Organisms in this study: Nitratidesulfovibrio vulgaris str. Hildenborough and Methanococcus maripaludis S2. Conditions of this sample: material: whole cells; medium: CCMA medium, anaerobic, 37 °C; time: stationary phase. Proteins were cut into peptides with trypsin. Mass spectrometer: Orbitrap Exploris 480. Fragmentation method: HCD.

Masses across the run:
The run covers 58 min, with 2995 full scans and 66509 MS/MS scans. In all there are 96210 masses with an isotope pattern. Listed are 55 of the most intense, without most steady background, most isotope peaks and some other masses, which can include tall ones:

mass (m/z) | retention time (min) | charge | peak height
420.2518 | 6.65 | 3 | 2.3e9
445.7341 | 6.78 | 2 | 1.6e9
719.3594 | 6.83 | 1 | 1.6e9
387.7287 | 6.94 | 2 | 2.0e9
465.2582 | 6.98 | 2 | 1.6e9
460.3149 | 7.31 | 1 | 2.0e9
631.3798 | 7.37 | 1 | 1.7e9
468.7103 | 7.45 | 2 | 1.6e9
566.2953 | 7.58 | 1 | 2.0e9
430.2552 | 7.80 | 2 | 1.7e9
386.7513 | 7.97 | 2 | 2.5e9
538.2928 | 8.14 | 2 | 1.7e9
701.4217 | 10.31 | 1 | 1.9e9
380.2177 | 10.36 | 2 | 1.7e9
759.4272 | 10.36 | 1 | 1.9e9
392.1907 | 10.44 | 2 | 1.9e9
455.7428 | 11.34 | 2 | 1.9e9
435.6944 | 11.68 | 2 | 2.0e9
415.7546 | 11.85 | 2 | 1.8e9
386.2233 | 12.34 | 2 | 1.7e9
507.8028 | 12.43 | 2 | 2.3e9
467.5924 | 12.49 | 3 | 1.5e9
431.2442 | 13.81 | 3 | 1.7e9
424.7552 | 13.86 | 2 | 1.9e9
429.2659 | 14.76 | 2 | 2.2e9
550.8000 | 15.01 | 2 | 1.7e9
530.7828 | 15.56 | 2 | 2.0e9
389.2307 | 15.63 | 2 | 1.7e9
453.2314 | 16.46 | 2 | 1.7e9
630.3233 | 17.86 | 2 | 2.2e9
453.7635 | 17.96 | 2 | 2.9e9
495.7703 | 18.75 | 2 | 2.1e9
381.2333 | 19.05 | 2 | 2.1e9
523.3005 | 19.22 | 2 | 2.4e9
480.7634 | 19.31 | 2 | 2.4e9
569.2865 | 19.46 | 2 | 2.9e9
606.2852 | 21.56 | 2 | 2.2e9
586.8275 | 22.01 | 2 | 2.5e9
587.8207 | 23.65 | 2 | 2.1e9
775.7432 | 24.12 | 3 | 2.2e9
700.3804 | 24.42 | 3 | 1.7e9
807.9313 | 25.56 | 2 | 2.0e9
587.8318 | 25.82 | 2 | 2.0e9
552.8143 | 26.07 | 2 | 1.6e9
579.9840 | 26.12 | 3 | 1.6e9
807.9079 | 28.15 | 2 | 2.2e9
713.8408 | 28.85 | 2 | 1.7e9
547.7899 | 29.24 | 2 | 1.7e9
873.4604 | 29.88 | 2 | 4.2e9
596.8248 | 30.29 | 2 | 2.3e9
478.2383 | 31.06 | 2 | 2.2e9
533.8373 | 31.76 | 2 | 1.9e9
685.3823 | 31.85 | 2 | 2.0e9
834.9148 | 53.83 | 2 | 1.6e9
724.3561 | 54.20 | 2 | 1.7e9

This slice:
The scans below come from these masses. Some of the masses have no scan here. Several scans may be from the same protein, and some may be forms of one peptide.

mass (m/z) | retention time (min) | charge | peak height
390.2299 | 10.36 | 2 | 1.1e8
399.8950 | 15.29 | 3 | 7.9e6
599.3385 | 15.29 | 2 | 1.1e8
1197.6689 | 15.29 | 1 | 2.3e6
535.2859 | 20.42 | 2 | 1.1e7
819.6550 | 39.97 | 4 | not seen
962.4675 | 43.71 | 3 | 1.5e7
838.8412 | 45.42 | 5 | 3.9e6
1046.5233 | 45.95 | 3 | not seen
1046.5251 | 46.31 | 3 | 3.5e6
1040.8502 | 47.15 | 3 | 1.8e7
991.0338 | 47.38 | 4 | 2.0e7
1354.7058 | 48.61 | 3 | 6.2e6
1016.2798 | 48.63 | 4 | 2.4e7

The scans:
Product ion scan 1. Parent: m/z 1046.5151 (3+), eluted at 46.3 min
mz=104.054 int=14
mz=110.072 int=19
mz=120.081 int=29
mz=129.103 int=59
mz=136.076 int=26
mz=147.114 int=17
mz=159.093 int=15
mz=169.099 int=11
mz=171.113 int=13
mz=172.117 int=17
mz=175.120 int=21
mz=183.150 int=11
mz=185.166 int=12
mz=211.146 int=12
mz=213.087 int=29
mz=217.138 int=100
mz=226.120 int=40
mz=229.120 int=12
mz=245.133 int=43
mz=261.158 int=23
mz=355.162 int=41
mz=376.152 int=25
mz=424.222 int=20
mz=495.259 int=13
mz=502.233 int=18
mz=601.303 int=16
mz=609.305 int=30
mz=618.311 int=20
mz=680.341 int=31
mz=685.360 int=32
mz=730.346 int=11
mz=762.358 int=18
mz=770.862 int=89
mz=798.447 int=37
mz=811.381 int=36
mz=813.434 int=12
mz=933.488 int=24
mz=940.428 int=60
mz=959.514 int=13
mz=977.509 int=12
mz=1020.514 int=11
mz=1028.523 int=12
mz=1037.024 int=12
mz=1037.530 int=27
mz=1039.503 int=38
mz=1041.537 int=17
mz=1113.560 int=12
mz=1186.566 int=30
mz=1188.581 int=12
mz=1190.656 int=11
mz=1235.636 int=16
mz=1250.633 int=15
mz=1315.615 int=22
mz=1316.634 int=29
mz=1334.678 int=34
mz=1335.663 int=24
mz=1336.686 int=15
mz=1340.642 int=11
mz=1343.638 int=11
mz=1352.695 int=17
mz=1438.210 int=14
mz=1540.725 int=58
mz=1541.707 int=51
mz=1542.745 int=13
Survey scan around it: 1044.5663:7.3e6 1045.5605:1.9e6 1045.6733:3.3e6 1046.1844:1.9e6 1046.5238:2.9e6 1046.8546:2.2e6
What each peak is: 147.114 (y1 +K), 261.158 (y3 +GG), 424.222 (y4 +Y), 495.259 (y5 +A), 609.305 (y6 +N), 680.341 (y7 +A), 811.381 (y8 +M), 940.428 (y9 +E), 1039.503 (y10 +V), 1186.566 (y11 +F), 1315.615 (y12 +E), 1540.725 (y14 +PQ), 770.862 (y14^2), 245.133 (b2 +ML), 129.103 (y1-H2O), 762.358 (y14-NH3^2), 1250.633 (y24-NH3^2), 1438.210 (y27-NH3^2), 217.138 (a2), 183.150 (int LP-CO), 211.146 (int LP), 213.087 (int PD), 226.120 (int PQ), 229.120 (int VE), 355.162 (int PQE), 376.152 (int PDY), 502.233 (int PQEF), 601.303 (int PQEFV), 685.360 (int PDYPLV), 730.346 (int PQEFVE), 104.054 (M immonium), 110.072 (H immonium), 120.081 (F immonium), 136.076 (Y immonium)
Match: MLPDYPLVLH(ox)GASSVPQEFVEMANAYGGK isolated at M+1 - 60%; or MLP(ox)DYPLVLHGASSVPQEFVEMANAYGGK isolated at M+1 - 20%; or MLPDYP(ox)LVLHGASSVPQEFVEMANAYGGK isolated at M+1 - 20%

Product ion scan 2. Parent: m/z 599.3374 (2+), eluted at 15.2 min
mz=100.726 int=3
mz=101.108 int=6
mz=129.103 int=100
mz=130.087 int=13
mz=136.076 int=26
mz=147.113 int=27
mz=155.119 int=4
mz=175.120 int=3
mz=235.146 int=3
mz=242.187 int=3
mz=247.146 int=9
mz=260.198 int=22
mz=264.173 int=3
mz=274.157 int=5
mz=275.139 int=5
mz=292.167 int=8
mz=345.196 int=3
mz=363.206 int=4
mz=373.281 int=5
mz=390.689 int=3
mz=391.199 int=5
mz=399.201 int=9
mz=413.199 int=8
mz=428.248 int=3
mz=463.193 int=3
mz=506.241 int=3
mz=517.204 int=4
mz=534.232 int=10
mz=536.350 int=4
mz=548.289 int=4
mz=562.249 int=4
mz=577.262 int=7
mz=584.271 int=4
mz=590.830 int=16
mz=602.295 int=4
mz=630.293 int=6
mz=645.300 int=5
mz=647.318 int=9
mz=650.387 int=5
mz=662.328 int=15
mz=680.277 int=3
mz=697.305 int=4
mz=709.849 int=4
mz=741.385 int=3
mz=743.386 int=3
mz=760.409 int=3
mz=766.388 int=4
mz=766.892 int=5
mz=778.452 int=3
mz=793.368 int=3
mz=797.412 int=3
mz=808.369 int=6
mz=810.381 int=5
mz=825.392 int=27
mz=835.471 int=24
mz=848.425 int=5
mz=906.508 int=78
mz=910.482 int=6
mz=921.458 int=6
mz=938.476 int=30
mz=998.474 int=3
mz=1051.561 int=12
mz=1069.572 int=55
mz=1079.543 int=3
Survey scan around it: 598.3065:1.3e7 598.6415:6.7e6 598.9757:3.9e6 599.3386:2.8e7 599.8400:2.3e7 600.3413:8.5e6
What each peak is: 147.113 (y1 +K), 260.198 (y2 +I), 373.281 (y3 +I), 536.350 (y4 +Y), 650.387 (y5 +N), 778.452 (y6 +Q), 835.471 (y7 +G), 906.508 (y8 +A), 1069.572 (y9 +Y), 292.167 (b2 +KY), 363.206 (b3 +A), 548.289 (b5 +GQ), 662.328 (b6 +N), 825.392 (b7 +Y), 413.199 (b7^2), 938.476 (b8 +I), 1051.561 (b9 +I), 129.103 (y1-H2O), 130.087 (y1-NH3), 242.187 (y2-H2O), 274.157 (b2-H2O), 275.139 (b2-NH3), 345.196 (b3-H2O), 645.300 (b6-NH3), 808.369 (b7-NH3), 921.458 (b8-NH3), 101.108 (a1), 264.173 (a2), 910.482 (a8), 590.830 (precursor-NH3^2), 391.199 (int NYI), 463.193 (int GQNY), 136.076 (Y immonium)
Match: KYAGQNYIIK - 99%

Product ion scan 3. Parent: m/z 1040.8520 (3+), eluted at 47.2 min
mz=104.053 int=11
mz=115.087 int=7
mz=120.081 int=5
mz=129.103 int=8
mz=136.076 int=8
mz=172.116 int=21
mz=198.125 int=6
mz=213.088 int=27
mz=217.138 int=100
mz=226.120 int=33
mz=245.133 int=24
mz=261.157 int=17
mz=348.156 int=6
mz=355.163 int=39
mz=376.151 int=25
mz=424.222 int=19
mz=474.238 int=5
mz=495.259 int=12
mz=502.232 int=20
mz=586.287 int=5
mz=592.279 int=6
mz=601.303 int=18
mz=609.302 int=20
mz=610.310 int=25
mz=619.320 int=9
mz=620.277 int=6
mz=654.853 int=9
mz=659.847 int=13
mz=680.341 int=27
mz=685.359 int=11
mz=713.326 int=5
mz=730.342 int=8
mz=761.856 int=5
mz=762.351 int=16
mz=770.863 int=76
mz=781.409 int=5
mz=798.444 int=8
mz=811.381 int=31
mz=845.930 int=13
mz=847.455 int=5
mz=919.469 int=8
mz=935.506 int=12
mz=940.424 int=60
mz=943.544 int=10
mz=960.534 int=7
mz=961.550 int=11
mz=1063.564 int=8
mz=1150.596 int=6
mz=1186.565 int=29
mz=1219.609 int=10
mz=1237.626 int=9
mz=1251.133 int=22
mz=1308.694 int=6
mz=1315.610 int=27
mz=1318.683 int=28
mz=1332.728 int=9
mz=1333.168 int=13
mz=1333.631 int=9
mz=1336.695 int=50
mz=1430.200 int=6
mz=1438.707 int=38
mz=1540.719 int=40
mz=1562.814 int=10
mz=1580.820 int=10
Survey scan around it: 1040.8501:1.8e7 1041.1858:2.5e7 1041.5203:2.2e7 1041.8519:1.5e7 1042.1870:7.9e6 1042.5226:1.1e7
What each peak is: 261.157 (y3 +GGK), 424.222 (y4 +Y), 495.259 (y5 +A), 609.302 (y6 +N), 680.341 (y7 +A), 811.381 (y8 +M), 940.424 (y9 +E), 1186.565 (y11 +FV), 1315.610 (y12 +E), 1540.719 (y14 +PQ), 770.863 (y14^2), 1251.133 (y24^2), 1438.707 (y27^2 +PDY), 245.133 (b2 +ML), 620.277 (b5 +PDY), 1580.820 (b15), 129.103 (y1-H2O), 592.279 (y6-NH3), 713.326 (y13-H2O^2), 761.856 (y14-H2O^2), 762.351 (y14-NH3^2), 1430.200 (y27-NH3^2), 1562.814 (b15-H2O), 217.138 (a2), 198.125 (int PQ-CO), 213.088 (int PD), 226.120 (int PQ), 355.163 (int PQE), 376.151 (int PDY), 502.232 (int PQEF), 586.287 (int PDYPL), 601.303 (int PQEFV), 685.359 (int PDYPLV), 730.342 (int PQEFVE), 104.053 (M immonium), 120.081 (F immonium), 136.076 (Y immonium)
Match: MLPDYPLVLHGASSVPQEFVEMANAYGGK - 90%

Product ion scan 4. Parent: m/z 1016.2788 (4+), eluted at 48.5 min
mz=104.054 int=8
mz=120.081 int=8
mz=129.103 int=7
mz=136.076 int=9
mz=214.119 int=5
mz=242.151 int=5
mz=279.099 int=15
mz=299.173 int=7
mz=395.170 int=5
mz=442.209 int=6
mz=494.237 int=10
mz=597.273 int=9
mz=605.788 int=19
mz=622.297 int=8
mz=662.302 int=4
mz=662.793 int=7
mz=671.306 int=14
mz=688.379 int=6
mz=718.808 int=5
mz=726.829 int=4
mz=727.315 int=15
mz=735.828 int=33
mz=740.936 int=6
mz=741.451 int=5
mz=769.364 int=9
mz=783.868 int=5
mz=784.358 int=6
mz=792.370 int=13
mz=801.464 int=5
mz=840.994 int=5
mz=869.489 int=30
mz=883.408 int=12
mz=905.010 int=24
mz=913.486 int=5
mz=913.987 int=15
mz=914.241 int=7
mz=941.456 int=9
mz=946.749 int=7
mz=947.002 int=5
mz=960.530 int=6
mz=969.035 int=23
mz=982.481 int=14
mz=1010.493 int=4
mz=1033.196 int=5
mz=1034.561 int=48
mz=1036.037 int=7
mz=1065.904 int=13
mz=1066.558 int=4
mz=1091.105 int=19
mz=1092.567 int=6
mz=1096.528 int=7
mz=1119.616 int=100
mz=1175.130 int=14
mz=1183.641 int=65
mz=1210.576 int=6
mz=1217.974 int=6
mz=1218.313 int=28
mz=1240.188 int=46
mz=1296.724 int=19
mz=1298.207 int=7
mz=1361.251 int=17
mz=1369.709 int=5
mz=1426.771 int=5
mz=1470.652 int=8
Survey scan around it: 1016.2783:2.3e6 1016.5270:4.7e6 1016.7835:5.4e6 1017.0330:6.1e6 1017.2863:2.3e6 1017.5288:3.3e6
What each peak is: 688.379 (y7), 801.464 (y8 +L), 740.936 (y14^2), 869.489 (y17^2 +GAE), 905.010 (y18^2 +A), 969.035 (y19^2 +Q), 1034.561 (y20^2 +M), 1091.105 (y21^2 +I), 1119.616 (y22^2 +G), 1183.641 (y23^2 +Q), 1240.188 (y24^2 +I), 1296.724 (y25^2 +I), 1361.251 (y26^2 +E), 1426.771 (y27^2 +M), 395.170 (b4), 494.237 (b5 +V), 622.297 (b7 +GA), 769.364 (b8 +F), 883.408 (b9 +N), 442.209 (b9^2), 982.481 (b10 +V), 1096.528 (b11 +N), 1210.576 (b12 +N), 605.788 (b12^2), 671.306 (b13^2 +M), 1470.652 (b14 +E), 735.828 (b14^2), 792.370 (b15^2 +I), 941.456 (b18^2 +IQG), 960.530 (y19-NH3^2), 1175.130 (y23-NH3^2), 597.273 (b12-NH3^2), 662.302 (b13-H2O^2), 662.793 (b13-NH3^2), 726.829 (b14-H2O^2), 727.315 (b14-NH3^2), 783.868 (b15-NH3^2), 214.119 (int NV), 242.151 (int IQ), 299.173 (int IQG), 104.054 (M immonium), 120.081 (F immonium)
Match: EGHAVGAFNVNNMEIIQGIMQAGAEERAPLILQVSAGAR - 98%

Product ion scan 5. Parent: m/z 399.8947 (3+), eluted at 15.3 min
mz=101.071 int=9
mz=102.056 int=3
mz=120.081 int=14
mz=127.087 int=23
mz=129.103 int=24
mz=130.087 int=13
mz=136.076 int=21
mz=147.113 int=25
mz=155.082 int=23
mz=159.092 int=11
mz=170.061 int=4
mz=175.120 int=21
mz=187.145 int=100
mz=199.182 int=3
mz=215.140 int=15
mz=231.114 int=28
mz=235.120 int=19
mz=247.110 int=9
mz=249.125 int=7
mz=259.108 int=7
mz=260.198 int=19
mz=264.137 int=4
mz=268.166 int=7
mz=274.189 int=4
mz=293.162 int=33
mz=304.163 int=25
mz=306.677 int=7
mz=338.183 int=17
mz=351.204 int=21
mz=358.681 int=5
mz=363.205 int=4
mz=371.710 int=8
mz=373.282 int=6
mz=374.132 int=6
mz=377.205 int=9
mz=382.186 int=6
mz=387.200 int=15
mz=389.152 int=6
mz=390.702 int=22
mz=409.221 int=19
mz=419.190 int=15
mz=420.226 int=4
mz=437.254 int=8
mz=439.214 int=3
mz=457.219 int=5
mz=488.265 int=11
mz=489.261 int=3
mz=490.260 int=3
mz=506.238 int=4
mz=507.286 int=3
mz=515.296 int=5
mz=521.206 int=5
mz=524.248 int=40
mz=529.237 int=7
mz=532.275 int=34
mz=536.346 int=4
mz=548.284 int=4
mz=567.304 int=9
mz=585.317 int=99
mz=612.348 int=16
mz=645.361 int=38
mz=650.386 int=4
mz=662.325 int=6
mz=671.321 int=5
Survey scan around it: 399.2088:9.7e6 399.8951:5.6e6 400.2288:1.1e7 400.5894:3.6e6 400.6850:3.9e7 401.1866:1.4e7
The same neutral mass as scan 2, in a different charge state and at about the same time. Recurring here: that scan's b3, b5, b6, y1, y2, y3, y4 and y5.
What each peak is: 147.113 (y1 +K), 260.198 (y2 +I), 373.282 (y3 +I), 187.145 (y3^2), 536.346 (y4 +Y), 650.386 (y5 +N), 363.205 (b3 +KYA), 420.226 (b4 +G), 548.284 (b5 +Q), 662.325 (b6 +N), 129.103 (y1-H2O), 130.087 (y1-NH3), 101.071 (Q immonium), 136.076 (Y immonium)
Match: KYAGQNYIIK - 99%
Another precursor seems to contribute: GPLLDER, charge 2, m/z 400.22; its peaks: 155.082 (b2), 175.120 (y1), 268.166 (b3), 304.163 (y2), 419.190 (y3), 532.275 (y4), 645.361 (y5)

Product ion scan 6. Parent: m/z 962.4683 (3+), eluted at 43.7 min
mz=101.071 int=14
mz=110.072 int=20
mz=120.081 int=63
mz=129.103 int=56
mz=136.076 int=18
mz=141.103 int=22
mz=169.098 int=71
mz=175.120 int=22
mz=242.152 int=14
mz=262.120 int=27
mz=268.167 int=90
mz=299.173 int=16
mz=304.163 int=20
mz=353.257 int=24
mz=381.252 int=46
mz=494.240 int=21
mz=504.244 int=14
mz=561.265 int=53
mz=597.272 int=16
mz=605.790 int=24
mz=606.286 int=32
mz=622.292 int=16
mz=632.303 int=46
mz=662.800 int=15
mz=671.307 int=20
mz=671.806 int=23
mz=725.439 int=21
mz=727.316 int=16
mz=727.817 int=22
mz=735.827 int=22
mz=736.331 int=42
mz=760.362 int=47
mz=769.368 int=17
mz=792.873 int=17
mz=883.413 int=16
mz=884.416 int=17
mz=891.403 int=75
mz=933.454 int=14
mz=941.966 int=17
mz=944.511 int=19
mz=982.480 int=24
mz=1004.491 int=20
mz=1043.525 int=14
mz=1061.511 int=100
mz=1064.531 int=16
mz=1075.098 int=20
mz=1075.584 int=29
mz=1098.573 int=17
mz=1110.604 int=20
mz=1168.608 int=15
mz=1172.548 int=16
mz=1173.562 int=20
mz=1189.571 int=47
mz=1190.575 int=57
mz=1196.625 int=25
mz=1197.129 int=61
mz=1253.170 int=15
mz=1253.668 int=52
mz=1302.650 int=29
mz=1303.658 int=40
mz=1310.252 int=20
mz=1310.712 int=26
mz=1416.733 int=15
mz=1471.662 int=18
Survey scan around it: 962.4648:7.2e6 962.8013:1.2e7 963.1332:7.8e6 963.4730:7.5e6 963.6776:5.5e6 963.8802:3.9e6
Compared with scan 4, the neutral mass is about 1176.70 Da lighter. Recurring here: that scan's b5, b7, b8, b9, b10, b12^2, b13^2 and b14^2.
What each peak is: 175.120 (y1 +R), 304.163 (y2 +E), 504.244 (y4 +AE), 561.265 (y5 +G), 632.303 (y6 +A), 760.362 (y7 +Q), 891.403 (y8 +M), 1004.491 (y9 +I), 1061.511 (y10 +G), 1189.571 (y11 +Q), 1302.650 (y12 +I), 494.240 (b5), 622.292 (b7 +GA), 769.368 (b8 +F), 883.413 (b9 +N), 982.480 (b10 +V), 605.790 (b12^2 +NN), 671.307 (b13^2 +M), 735.827 (b14^2 +E), 1172.548 (y11-NH3), 597.272 (b12-NH3^2), 662.800 (b13-NH3^2), 727.316 (b14-NH3^2), 242.152 (int IQ), 262.120 (int FN), 299.173 (int IQG), 101.071 (Q immonium), 110.072 (H immonium), 120.081 (F immonium), 606.286 (b12^2 isotope), 671.806 (b13^2 isotope), 727.817 (b14-NH3^2 isotope), 884.416 (b9 isotope), 1173.562 (y11-NH3 isotope), 1190.575 (y11 isotope), 1303.658 (y12 isotope)
Match: EGHAVGAFNVNNMEIIQGIMQAGAEER - 99%

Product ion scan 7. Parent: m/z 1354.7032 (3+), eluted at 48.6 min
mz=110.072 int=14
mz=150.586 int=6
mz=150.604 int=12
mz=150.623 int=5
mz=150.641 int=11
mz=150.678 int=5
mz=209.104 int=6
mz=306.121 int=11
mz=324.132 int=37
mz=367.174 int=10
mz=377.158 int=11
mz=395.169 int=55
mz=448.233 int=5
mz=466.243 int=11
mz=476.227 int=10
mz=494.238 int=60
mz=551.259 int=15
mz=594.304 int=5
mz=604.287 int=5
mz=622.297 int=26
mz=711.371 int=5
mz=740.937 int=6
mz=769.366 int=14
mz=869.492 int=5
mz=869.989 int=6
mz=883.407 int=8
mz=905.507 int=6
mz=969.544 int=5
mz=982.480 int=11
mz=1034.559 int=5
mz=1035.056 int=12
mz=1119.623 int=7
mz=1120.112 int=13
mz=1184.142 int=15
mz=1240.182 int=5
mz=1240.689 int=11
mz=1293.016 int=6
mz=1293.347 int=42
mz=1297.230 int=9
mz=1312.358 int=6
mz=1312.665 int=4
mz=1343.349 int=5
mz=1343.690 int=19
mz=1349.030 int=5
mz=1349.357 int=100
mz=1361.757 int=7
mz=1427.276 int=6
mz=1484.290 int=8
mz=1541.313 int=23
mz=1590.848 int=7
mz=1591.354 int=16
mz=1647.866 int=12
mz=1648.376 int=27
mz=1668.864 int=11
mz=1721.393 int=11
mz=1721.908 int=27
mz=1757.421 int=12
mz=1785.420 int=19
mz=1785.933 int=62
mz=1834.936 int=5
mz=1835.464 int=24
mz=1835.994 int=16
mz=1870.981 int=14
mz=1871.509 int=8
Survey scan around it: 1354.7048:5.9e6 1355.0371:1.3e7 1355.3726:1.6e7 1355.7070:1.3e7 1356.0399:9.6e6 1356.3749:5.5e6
The same neutral mass as scan 4, at another charge and at about the same time. The peaks in common include that scan's b7, b8, b9, b10, y14^2, y17^2, y20^2 and y24^2.
What each peak is: 740.937 (y14^2), 869.492 (y17^2 +GAE), 1034.559 (y20^2 +MQA), 1240.182 (y24^2), 324.132 (b3 +EGH), 395.169 (b4 +A), 494.238 (b5 +V), 551.259 (b6 +G), 622.297 (b7 +A), 769.366 (b8 +F), 883.407 (b9 +N), 982.480 (b10 +V), 306.121 (b3-H2O), 377.158 (b4-H2O), 476.227 (b5-H2O), 604.287 (b7-H2O), 367.174 (a4), 466.243 (a5), 594.304 (a7), 1349.030 (precursor-NH3^3), 110.072 (H immonium), 869.989 (y17^2 isotope), 1035.056 (y20^2 isotope), 1240.689 (y24^2 isotope)
Match: EGHAVGAFNVNNMEIIQGIMQAGAEERAPLILQVSAGAR - 90%

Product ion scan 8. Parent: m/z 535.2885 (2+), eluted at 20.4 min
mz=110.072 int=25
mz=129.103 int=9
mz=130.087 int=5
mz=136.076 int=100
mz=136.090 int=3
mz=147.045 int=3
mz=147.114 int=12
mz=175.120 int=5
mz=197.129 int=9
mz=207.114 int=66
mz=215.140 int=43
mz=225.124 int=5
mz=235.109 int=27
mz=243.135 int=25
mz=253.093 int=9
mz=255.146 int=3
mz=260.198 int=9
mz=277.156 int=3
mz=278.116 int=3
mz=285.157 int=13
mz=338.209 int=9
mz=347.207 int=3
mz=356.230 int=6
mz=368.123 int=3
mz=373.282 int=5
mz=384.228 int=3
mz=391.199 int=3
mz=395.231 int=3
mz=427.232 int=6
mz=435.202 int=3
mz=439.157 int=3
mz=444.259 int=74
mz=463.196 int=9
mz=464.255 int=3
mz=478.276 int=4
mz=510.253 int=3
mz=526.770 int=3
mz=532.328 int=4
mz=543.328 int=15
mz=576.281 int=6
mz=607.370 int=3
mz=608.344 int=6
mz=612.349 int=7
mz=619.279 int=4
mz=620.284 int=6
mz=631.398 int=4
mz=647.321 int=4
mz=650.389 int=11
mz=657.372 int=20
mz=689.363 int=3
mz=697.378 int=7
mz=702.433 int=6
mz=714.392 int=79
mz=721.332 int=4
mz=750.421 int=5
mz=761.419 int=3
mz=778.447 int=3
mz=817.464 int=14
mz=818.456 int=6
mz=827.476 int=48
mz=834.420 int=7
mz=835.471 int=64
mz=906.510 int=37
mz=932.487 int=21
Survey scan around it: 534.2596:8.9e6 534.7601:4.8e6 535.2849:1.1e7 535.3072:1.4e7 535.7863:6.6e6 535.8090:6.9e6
Relative to scan 2, this peptide measures about 128.10 Da lighter. Shared peaks include that scan's y1, y2, y3, y5, y6, y7 and y8. Moved by the same mass: scan 2's b3 to 235.109 (b2 here).
What each peak is: 147.114 (y1 +K), 260.198 (y2 +I), 373.282 (y3 +I), 650.389 (y5 +NY), 778.447 (y6 +Q), 835.471 (y7 +G), 906.510 (y8 +A), 235.109 (b2 +YA), 129.103 (y1-H2O), 130.087 (y1-NH3), 761.419 (y6-NH3), 207.114 (a2), 391.199 (int NYI), 463.196 (int GQNY), 136.076 (Y immonium)
Match: YAGQNYIIK - 99%
Another precursor seems to contribute: ELLGNVPATR, charge 2, m/z 535.31; its peaks: 175.120 (y1), 243.135 (b2), 347.207 (y3), 444.259 (y4), 543.328 (y5), 657.372 (y6), 714.392 (y7), 827.476 (y8)

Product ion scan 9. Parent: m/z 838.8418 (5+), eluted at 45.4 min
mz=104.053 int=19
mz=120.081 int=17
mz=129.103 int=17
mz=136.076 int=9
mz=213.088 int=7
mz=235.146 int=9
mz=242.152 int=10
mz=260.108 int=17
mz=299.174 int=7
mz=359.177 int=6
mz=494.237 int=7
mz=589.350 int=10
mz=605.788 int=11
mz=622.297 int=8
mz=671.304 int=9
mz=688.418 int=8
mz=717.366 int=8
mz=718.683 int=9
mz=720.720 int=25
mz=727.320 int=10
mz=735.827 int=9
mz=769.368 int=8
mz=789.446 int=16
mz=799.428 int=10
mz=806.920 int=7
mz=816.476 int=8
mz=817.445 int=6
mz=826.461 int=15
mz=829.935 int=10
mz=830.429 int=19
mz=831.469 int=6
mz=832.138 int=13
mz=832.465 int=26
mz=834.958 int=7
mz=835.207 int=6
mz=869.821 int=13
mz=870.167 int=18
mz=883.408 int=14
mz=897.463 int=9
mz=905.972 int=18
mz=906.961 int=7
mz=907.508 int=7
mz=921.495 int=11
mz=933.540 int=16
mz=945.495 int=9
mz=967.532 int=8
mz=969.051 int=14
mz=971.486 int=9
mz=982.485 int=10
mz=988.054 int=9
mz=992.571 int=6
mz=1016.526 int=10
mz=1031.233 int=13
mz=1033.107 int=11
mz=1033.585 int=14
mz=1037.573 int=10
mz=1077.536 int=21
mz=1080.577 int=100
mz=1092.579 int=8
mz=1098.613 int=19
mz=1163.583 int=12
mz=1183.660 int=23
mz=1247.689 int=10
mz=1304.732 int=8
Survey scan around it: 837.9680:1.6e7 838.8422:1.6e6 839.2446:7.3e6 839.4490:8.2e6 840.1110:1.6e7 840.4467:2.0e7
Compared with scan 7, the neutral mass is about 128.08 Da heavier. The peaks in common include scan 7's b5, b7, b8, b9 and b10. Shifted by that mass, divided by the ion's charge: scan 7's y17^2 to 933.540 (y18^2 here), y20^2 to 1098.613 (y21^2 here).
What each peak is: 589.350 (y6), 688.418 (y7 +V), 816.476 (y8 +Q), 933.540 (y18^2), 969.051 (y19^2 +A), 1098.613 (y21^2 +MQ), 1183.660 (y23^2 +GI), 789.446 (y23^3), 1247.689 (y24^2 +Q), 832.138 (y24^3), 869.821 (y25^3 +I), 907.508 (y26^3 +I), 494.237 (b5), 622.297 (b7 +GA), 769.368 (b8 +F), 883.408 (b9 +N), 982.485 (b10 +V), 605.788 (b12^2 +NN), 671.304 (b13^2 +M), 735.827 (b14^2 +E), 129.103 (y1-H2O), 799.428 (y8-NH3), 727.320 (b14-NH3^2), 299.174 (int IQG), 104.053 (M immonium), 120.081 (F immonium), 832.465 (y24^3 isotope)
Match: EGHAVGAFNVNNMEIIQGIMQAGAEERAPLILQVSAGARK - 90%

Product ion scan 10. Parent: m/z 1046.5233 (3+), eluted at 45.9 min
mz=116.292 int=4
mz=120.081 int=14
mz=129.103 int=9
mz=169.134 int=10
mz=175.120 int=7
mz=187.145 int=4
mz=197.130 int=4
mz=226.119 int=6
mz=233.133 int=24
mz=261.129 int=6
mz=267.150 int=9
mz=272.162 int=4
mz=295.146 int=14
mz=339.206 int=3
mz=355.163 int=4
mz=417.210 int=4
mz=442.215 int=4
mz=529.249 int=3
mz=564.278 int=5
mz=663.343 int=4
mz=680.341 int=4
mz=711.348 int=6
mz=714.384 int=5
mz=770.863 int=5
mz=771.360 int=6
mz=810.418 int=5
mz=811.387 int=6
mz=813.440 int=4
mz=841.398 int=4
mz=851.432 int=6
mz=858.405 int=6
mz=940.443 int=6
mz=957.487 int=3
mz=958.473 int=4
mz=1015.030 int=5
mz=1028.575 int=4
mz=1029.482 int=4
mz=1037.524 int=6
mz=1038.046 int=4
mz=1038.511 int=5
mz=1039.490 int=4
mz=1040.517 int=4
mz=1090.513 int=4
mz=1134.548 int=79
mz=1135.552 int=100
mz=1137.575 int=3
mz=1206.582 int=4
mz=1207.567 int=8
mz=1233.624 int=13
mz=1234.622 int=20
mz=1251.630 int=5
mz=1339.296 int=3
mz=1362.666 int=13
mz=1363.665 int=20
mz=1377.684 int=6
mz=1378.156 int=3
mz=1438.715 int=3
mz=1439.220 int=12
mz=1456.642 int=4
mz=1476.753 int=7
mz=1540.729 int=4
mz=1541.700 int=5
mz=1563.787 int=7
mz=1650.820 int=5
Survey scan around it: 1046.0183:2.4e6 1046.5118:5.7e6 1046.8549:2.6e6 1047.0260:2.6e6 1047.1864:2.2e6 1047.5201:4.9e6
What each peak is: 680.341 (y7), 811.387 (y8 +M), 940.443 (y9 +E), 1039.490 (y10 +V), 1540.729 (y14), 770.863 (y14^2), 1438.715 (y27^2), 261.129 (b2 +M(ox)L), 129.103 (y1-H2O), 1137.575 (y22-NH3^2), 197.130 (b2-CH4SO), 1234.622 (b11-H2O), 233.133 (a2), 1040.517 (precursor-NH3^3), 120.081 (F immonium), 771.360 (y14^2 isotope), 1439.220 (y27^2 isotope)
Match: M(ox)LPDYPLVLHGASSVPQEFVEMANAYGGK isolated at M+1 - 40%; or M(ox)LPDYPLVLHGASSVPQ(deam)EFVEMANAYGGK - 20%

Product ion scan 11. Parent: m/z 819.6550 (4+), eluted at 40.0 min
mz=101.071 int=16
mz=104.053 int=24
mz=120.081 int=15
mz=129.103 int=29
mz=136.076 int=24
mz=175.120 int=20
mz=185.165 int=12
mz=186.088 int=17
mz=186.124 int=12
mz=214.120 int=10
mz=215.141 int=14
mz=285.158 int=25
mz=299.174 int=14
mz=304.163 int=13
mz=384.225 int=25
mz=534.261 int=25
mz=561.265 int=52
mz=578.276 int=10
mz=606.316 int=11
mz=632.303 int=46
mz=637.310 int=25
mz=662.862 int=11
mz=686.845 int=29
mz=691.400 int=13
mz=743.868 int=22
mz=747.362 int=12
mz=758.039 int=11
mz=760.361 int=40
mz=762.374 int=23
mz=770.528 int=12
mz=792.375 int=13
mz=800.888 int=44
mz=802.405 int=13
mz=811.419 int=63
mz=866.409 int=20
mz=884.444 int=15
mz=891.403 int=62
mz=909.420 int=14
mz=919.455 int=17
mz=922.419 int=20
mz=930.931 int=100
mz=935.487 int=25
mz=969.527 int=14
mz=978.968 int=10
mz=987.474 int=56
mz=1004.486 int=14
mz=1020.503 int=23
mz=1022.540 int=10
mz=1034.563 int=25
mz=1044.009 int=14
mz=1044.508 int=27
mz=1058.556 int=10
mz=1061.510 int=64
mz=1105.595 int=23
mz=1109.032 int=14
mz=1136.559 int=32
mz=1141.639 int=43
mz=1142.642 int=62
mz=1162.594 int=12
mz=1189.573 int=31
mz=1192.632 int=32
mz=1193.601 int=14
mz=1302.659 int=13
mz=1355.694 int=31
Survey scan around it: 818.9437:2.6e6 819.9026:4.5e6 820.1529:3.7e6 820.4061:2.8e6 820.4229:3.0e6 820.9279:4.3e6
Compared with scan 6, the neutral mass is about 390.21 Da heavier. Shared peaks include that scan's y5, y6, y7, y8, y9, y10, y11 and y12. Moved by the same mass, divided by the ion's charge: scan 6's b5 to 884.444 (b8 here), b12^2 to 800.888 (b15^2 here), b13^2 to 866.409 (b16^2 here), b14^2 to 930.931 (b17^2 here).
What each peak is: 175.120 (y1 +R), 304.163 (y2 +E), 561.265 (y5 +GAE), 632.303 (y6 +A), 760.361 (y7 +Q), 891.403 (y8 +M), 1004.486 (y9 +I), 1061.510 (y10 +G), 1189.573 (y11 +Q), 1302.659 (y12 +I), 919.455 (y26^3), 884.444 (b8), 637.310 (b12^2), 686.845 (b13^2 +V), 743.868 (b14^2 +N), 800.888 (b15^2 +N), 534.261 (b15^3), 866.409 (b16^2 +M), 930.931 (b17^2 +E), 987.474 (b18^2 +I), 1044.009 (b19^2 +I), 1136.559 (b21^2 +QG), 758.039 (b21^3), 792.375 (b15-NH3^2), 922.419 (b17-NH3^2), 978.968 (b18-NH3^2), 186.124 (int NV-CO), 214.120 (int NV), 299.174 (int IQG), 101.071 (Q immonium), 104.053 (M immonium), 120.081 (F immonium), 136.076 (Y immonium), 1044.508 (b19^2 isotope)
Match: AYREGHAVGAFNVNNMEIIQGIMQAGAEER - 99%
Another precursor seems to contribute: QGVYSAVQDMVTTLK, charge 2, m/z 820.43; its peaks: 186.088 (b2), 285.158 (b3), 935.487 (y8), 1034.563 (y9), 1105.595 (y10), 1192.632 (y11), 1355.694 (y12)

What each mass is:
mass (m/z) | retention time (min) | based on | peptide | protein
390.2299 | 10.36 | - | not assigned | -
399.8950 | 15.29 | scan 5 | KYAGQNYIIK | fba
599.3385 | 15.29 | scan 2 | KYAGQNYIIK | fba
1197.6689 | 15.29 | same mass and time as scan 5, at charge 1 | KYAGQNYIIK | fba
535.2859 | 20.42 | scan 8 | YAGQNYIIK | fba
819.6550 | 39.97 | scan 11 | AYREGHAVGAFNVNNMEIIQGIMQAGAEER | fba
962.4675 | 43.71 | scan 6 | EGHAVGAFNVNNMEIIQGIMQAGAEER | fba
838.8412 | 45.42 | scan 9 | EGHAVGAFNVNNMEIIQGIMQAGAEERAPLILQVSAGARK | fba
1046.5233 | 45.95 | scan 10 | M(ox)LPDYPLVLHGASSVPQEFVEMANAYGGK isolated at M+1 (only a guess) | fba, if the peptide is right
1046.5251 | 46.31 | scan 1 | MLPDYPLVLH(ox)GASSVPQEFVEMANAYGGK isolated at M+1 (site uncertain) | fba
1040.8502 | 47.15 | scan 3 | MLPDYPLVLHGASSVPQEFVEMANAYGGK | fba
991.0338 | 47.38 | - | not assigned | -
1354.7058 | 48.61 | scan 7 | EGHAVGAFNVNNMEIIQGIMQAGAEERAPLILQVSAGAR | fba
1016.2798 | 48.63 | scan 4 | EGHAVGAFNVNNMEIIQGIMQAGAEERAPLILQVSAGAR | fba

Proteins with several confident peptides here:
- Scans 1, 2, 3, 4, 5, 6, 7, 8, 9 and 11: 7 peptides of fructose-bisphosphate aldolase (fba, Q72A54, Nitratidesulfovibrio vulgaris). These scans cover residues 13-64 and 200-228 of its 307 residues. Scan 10 may belong here too.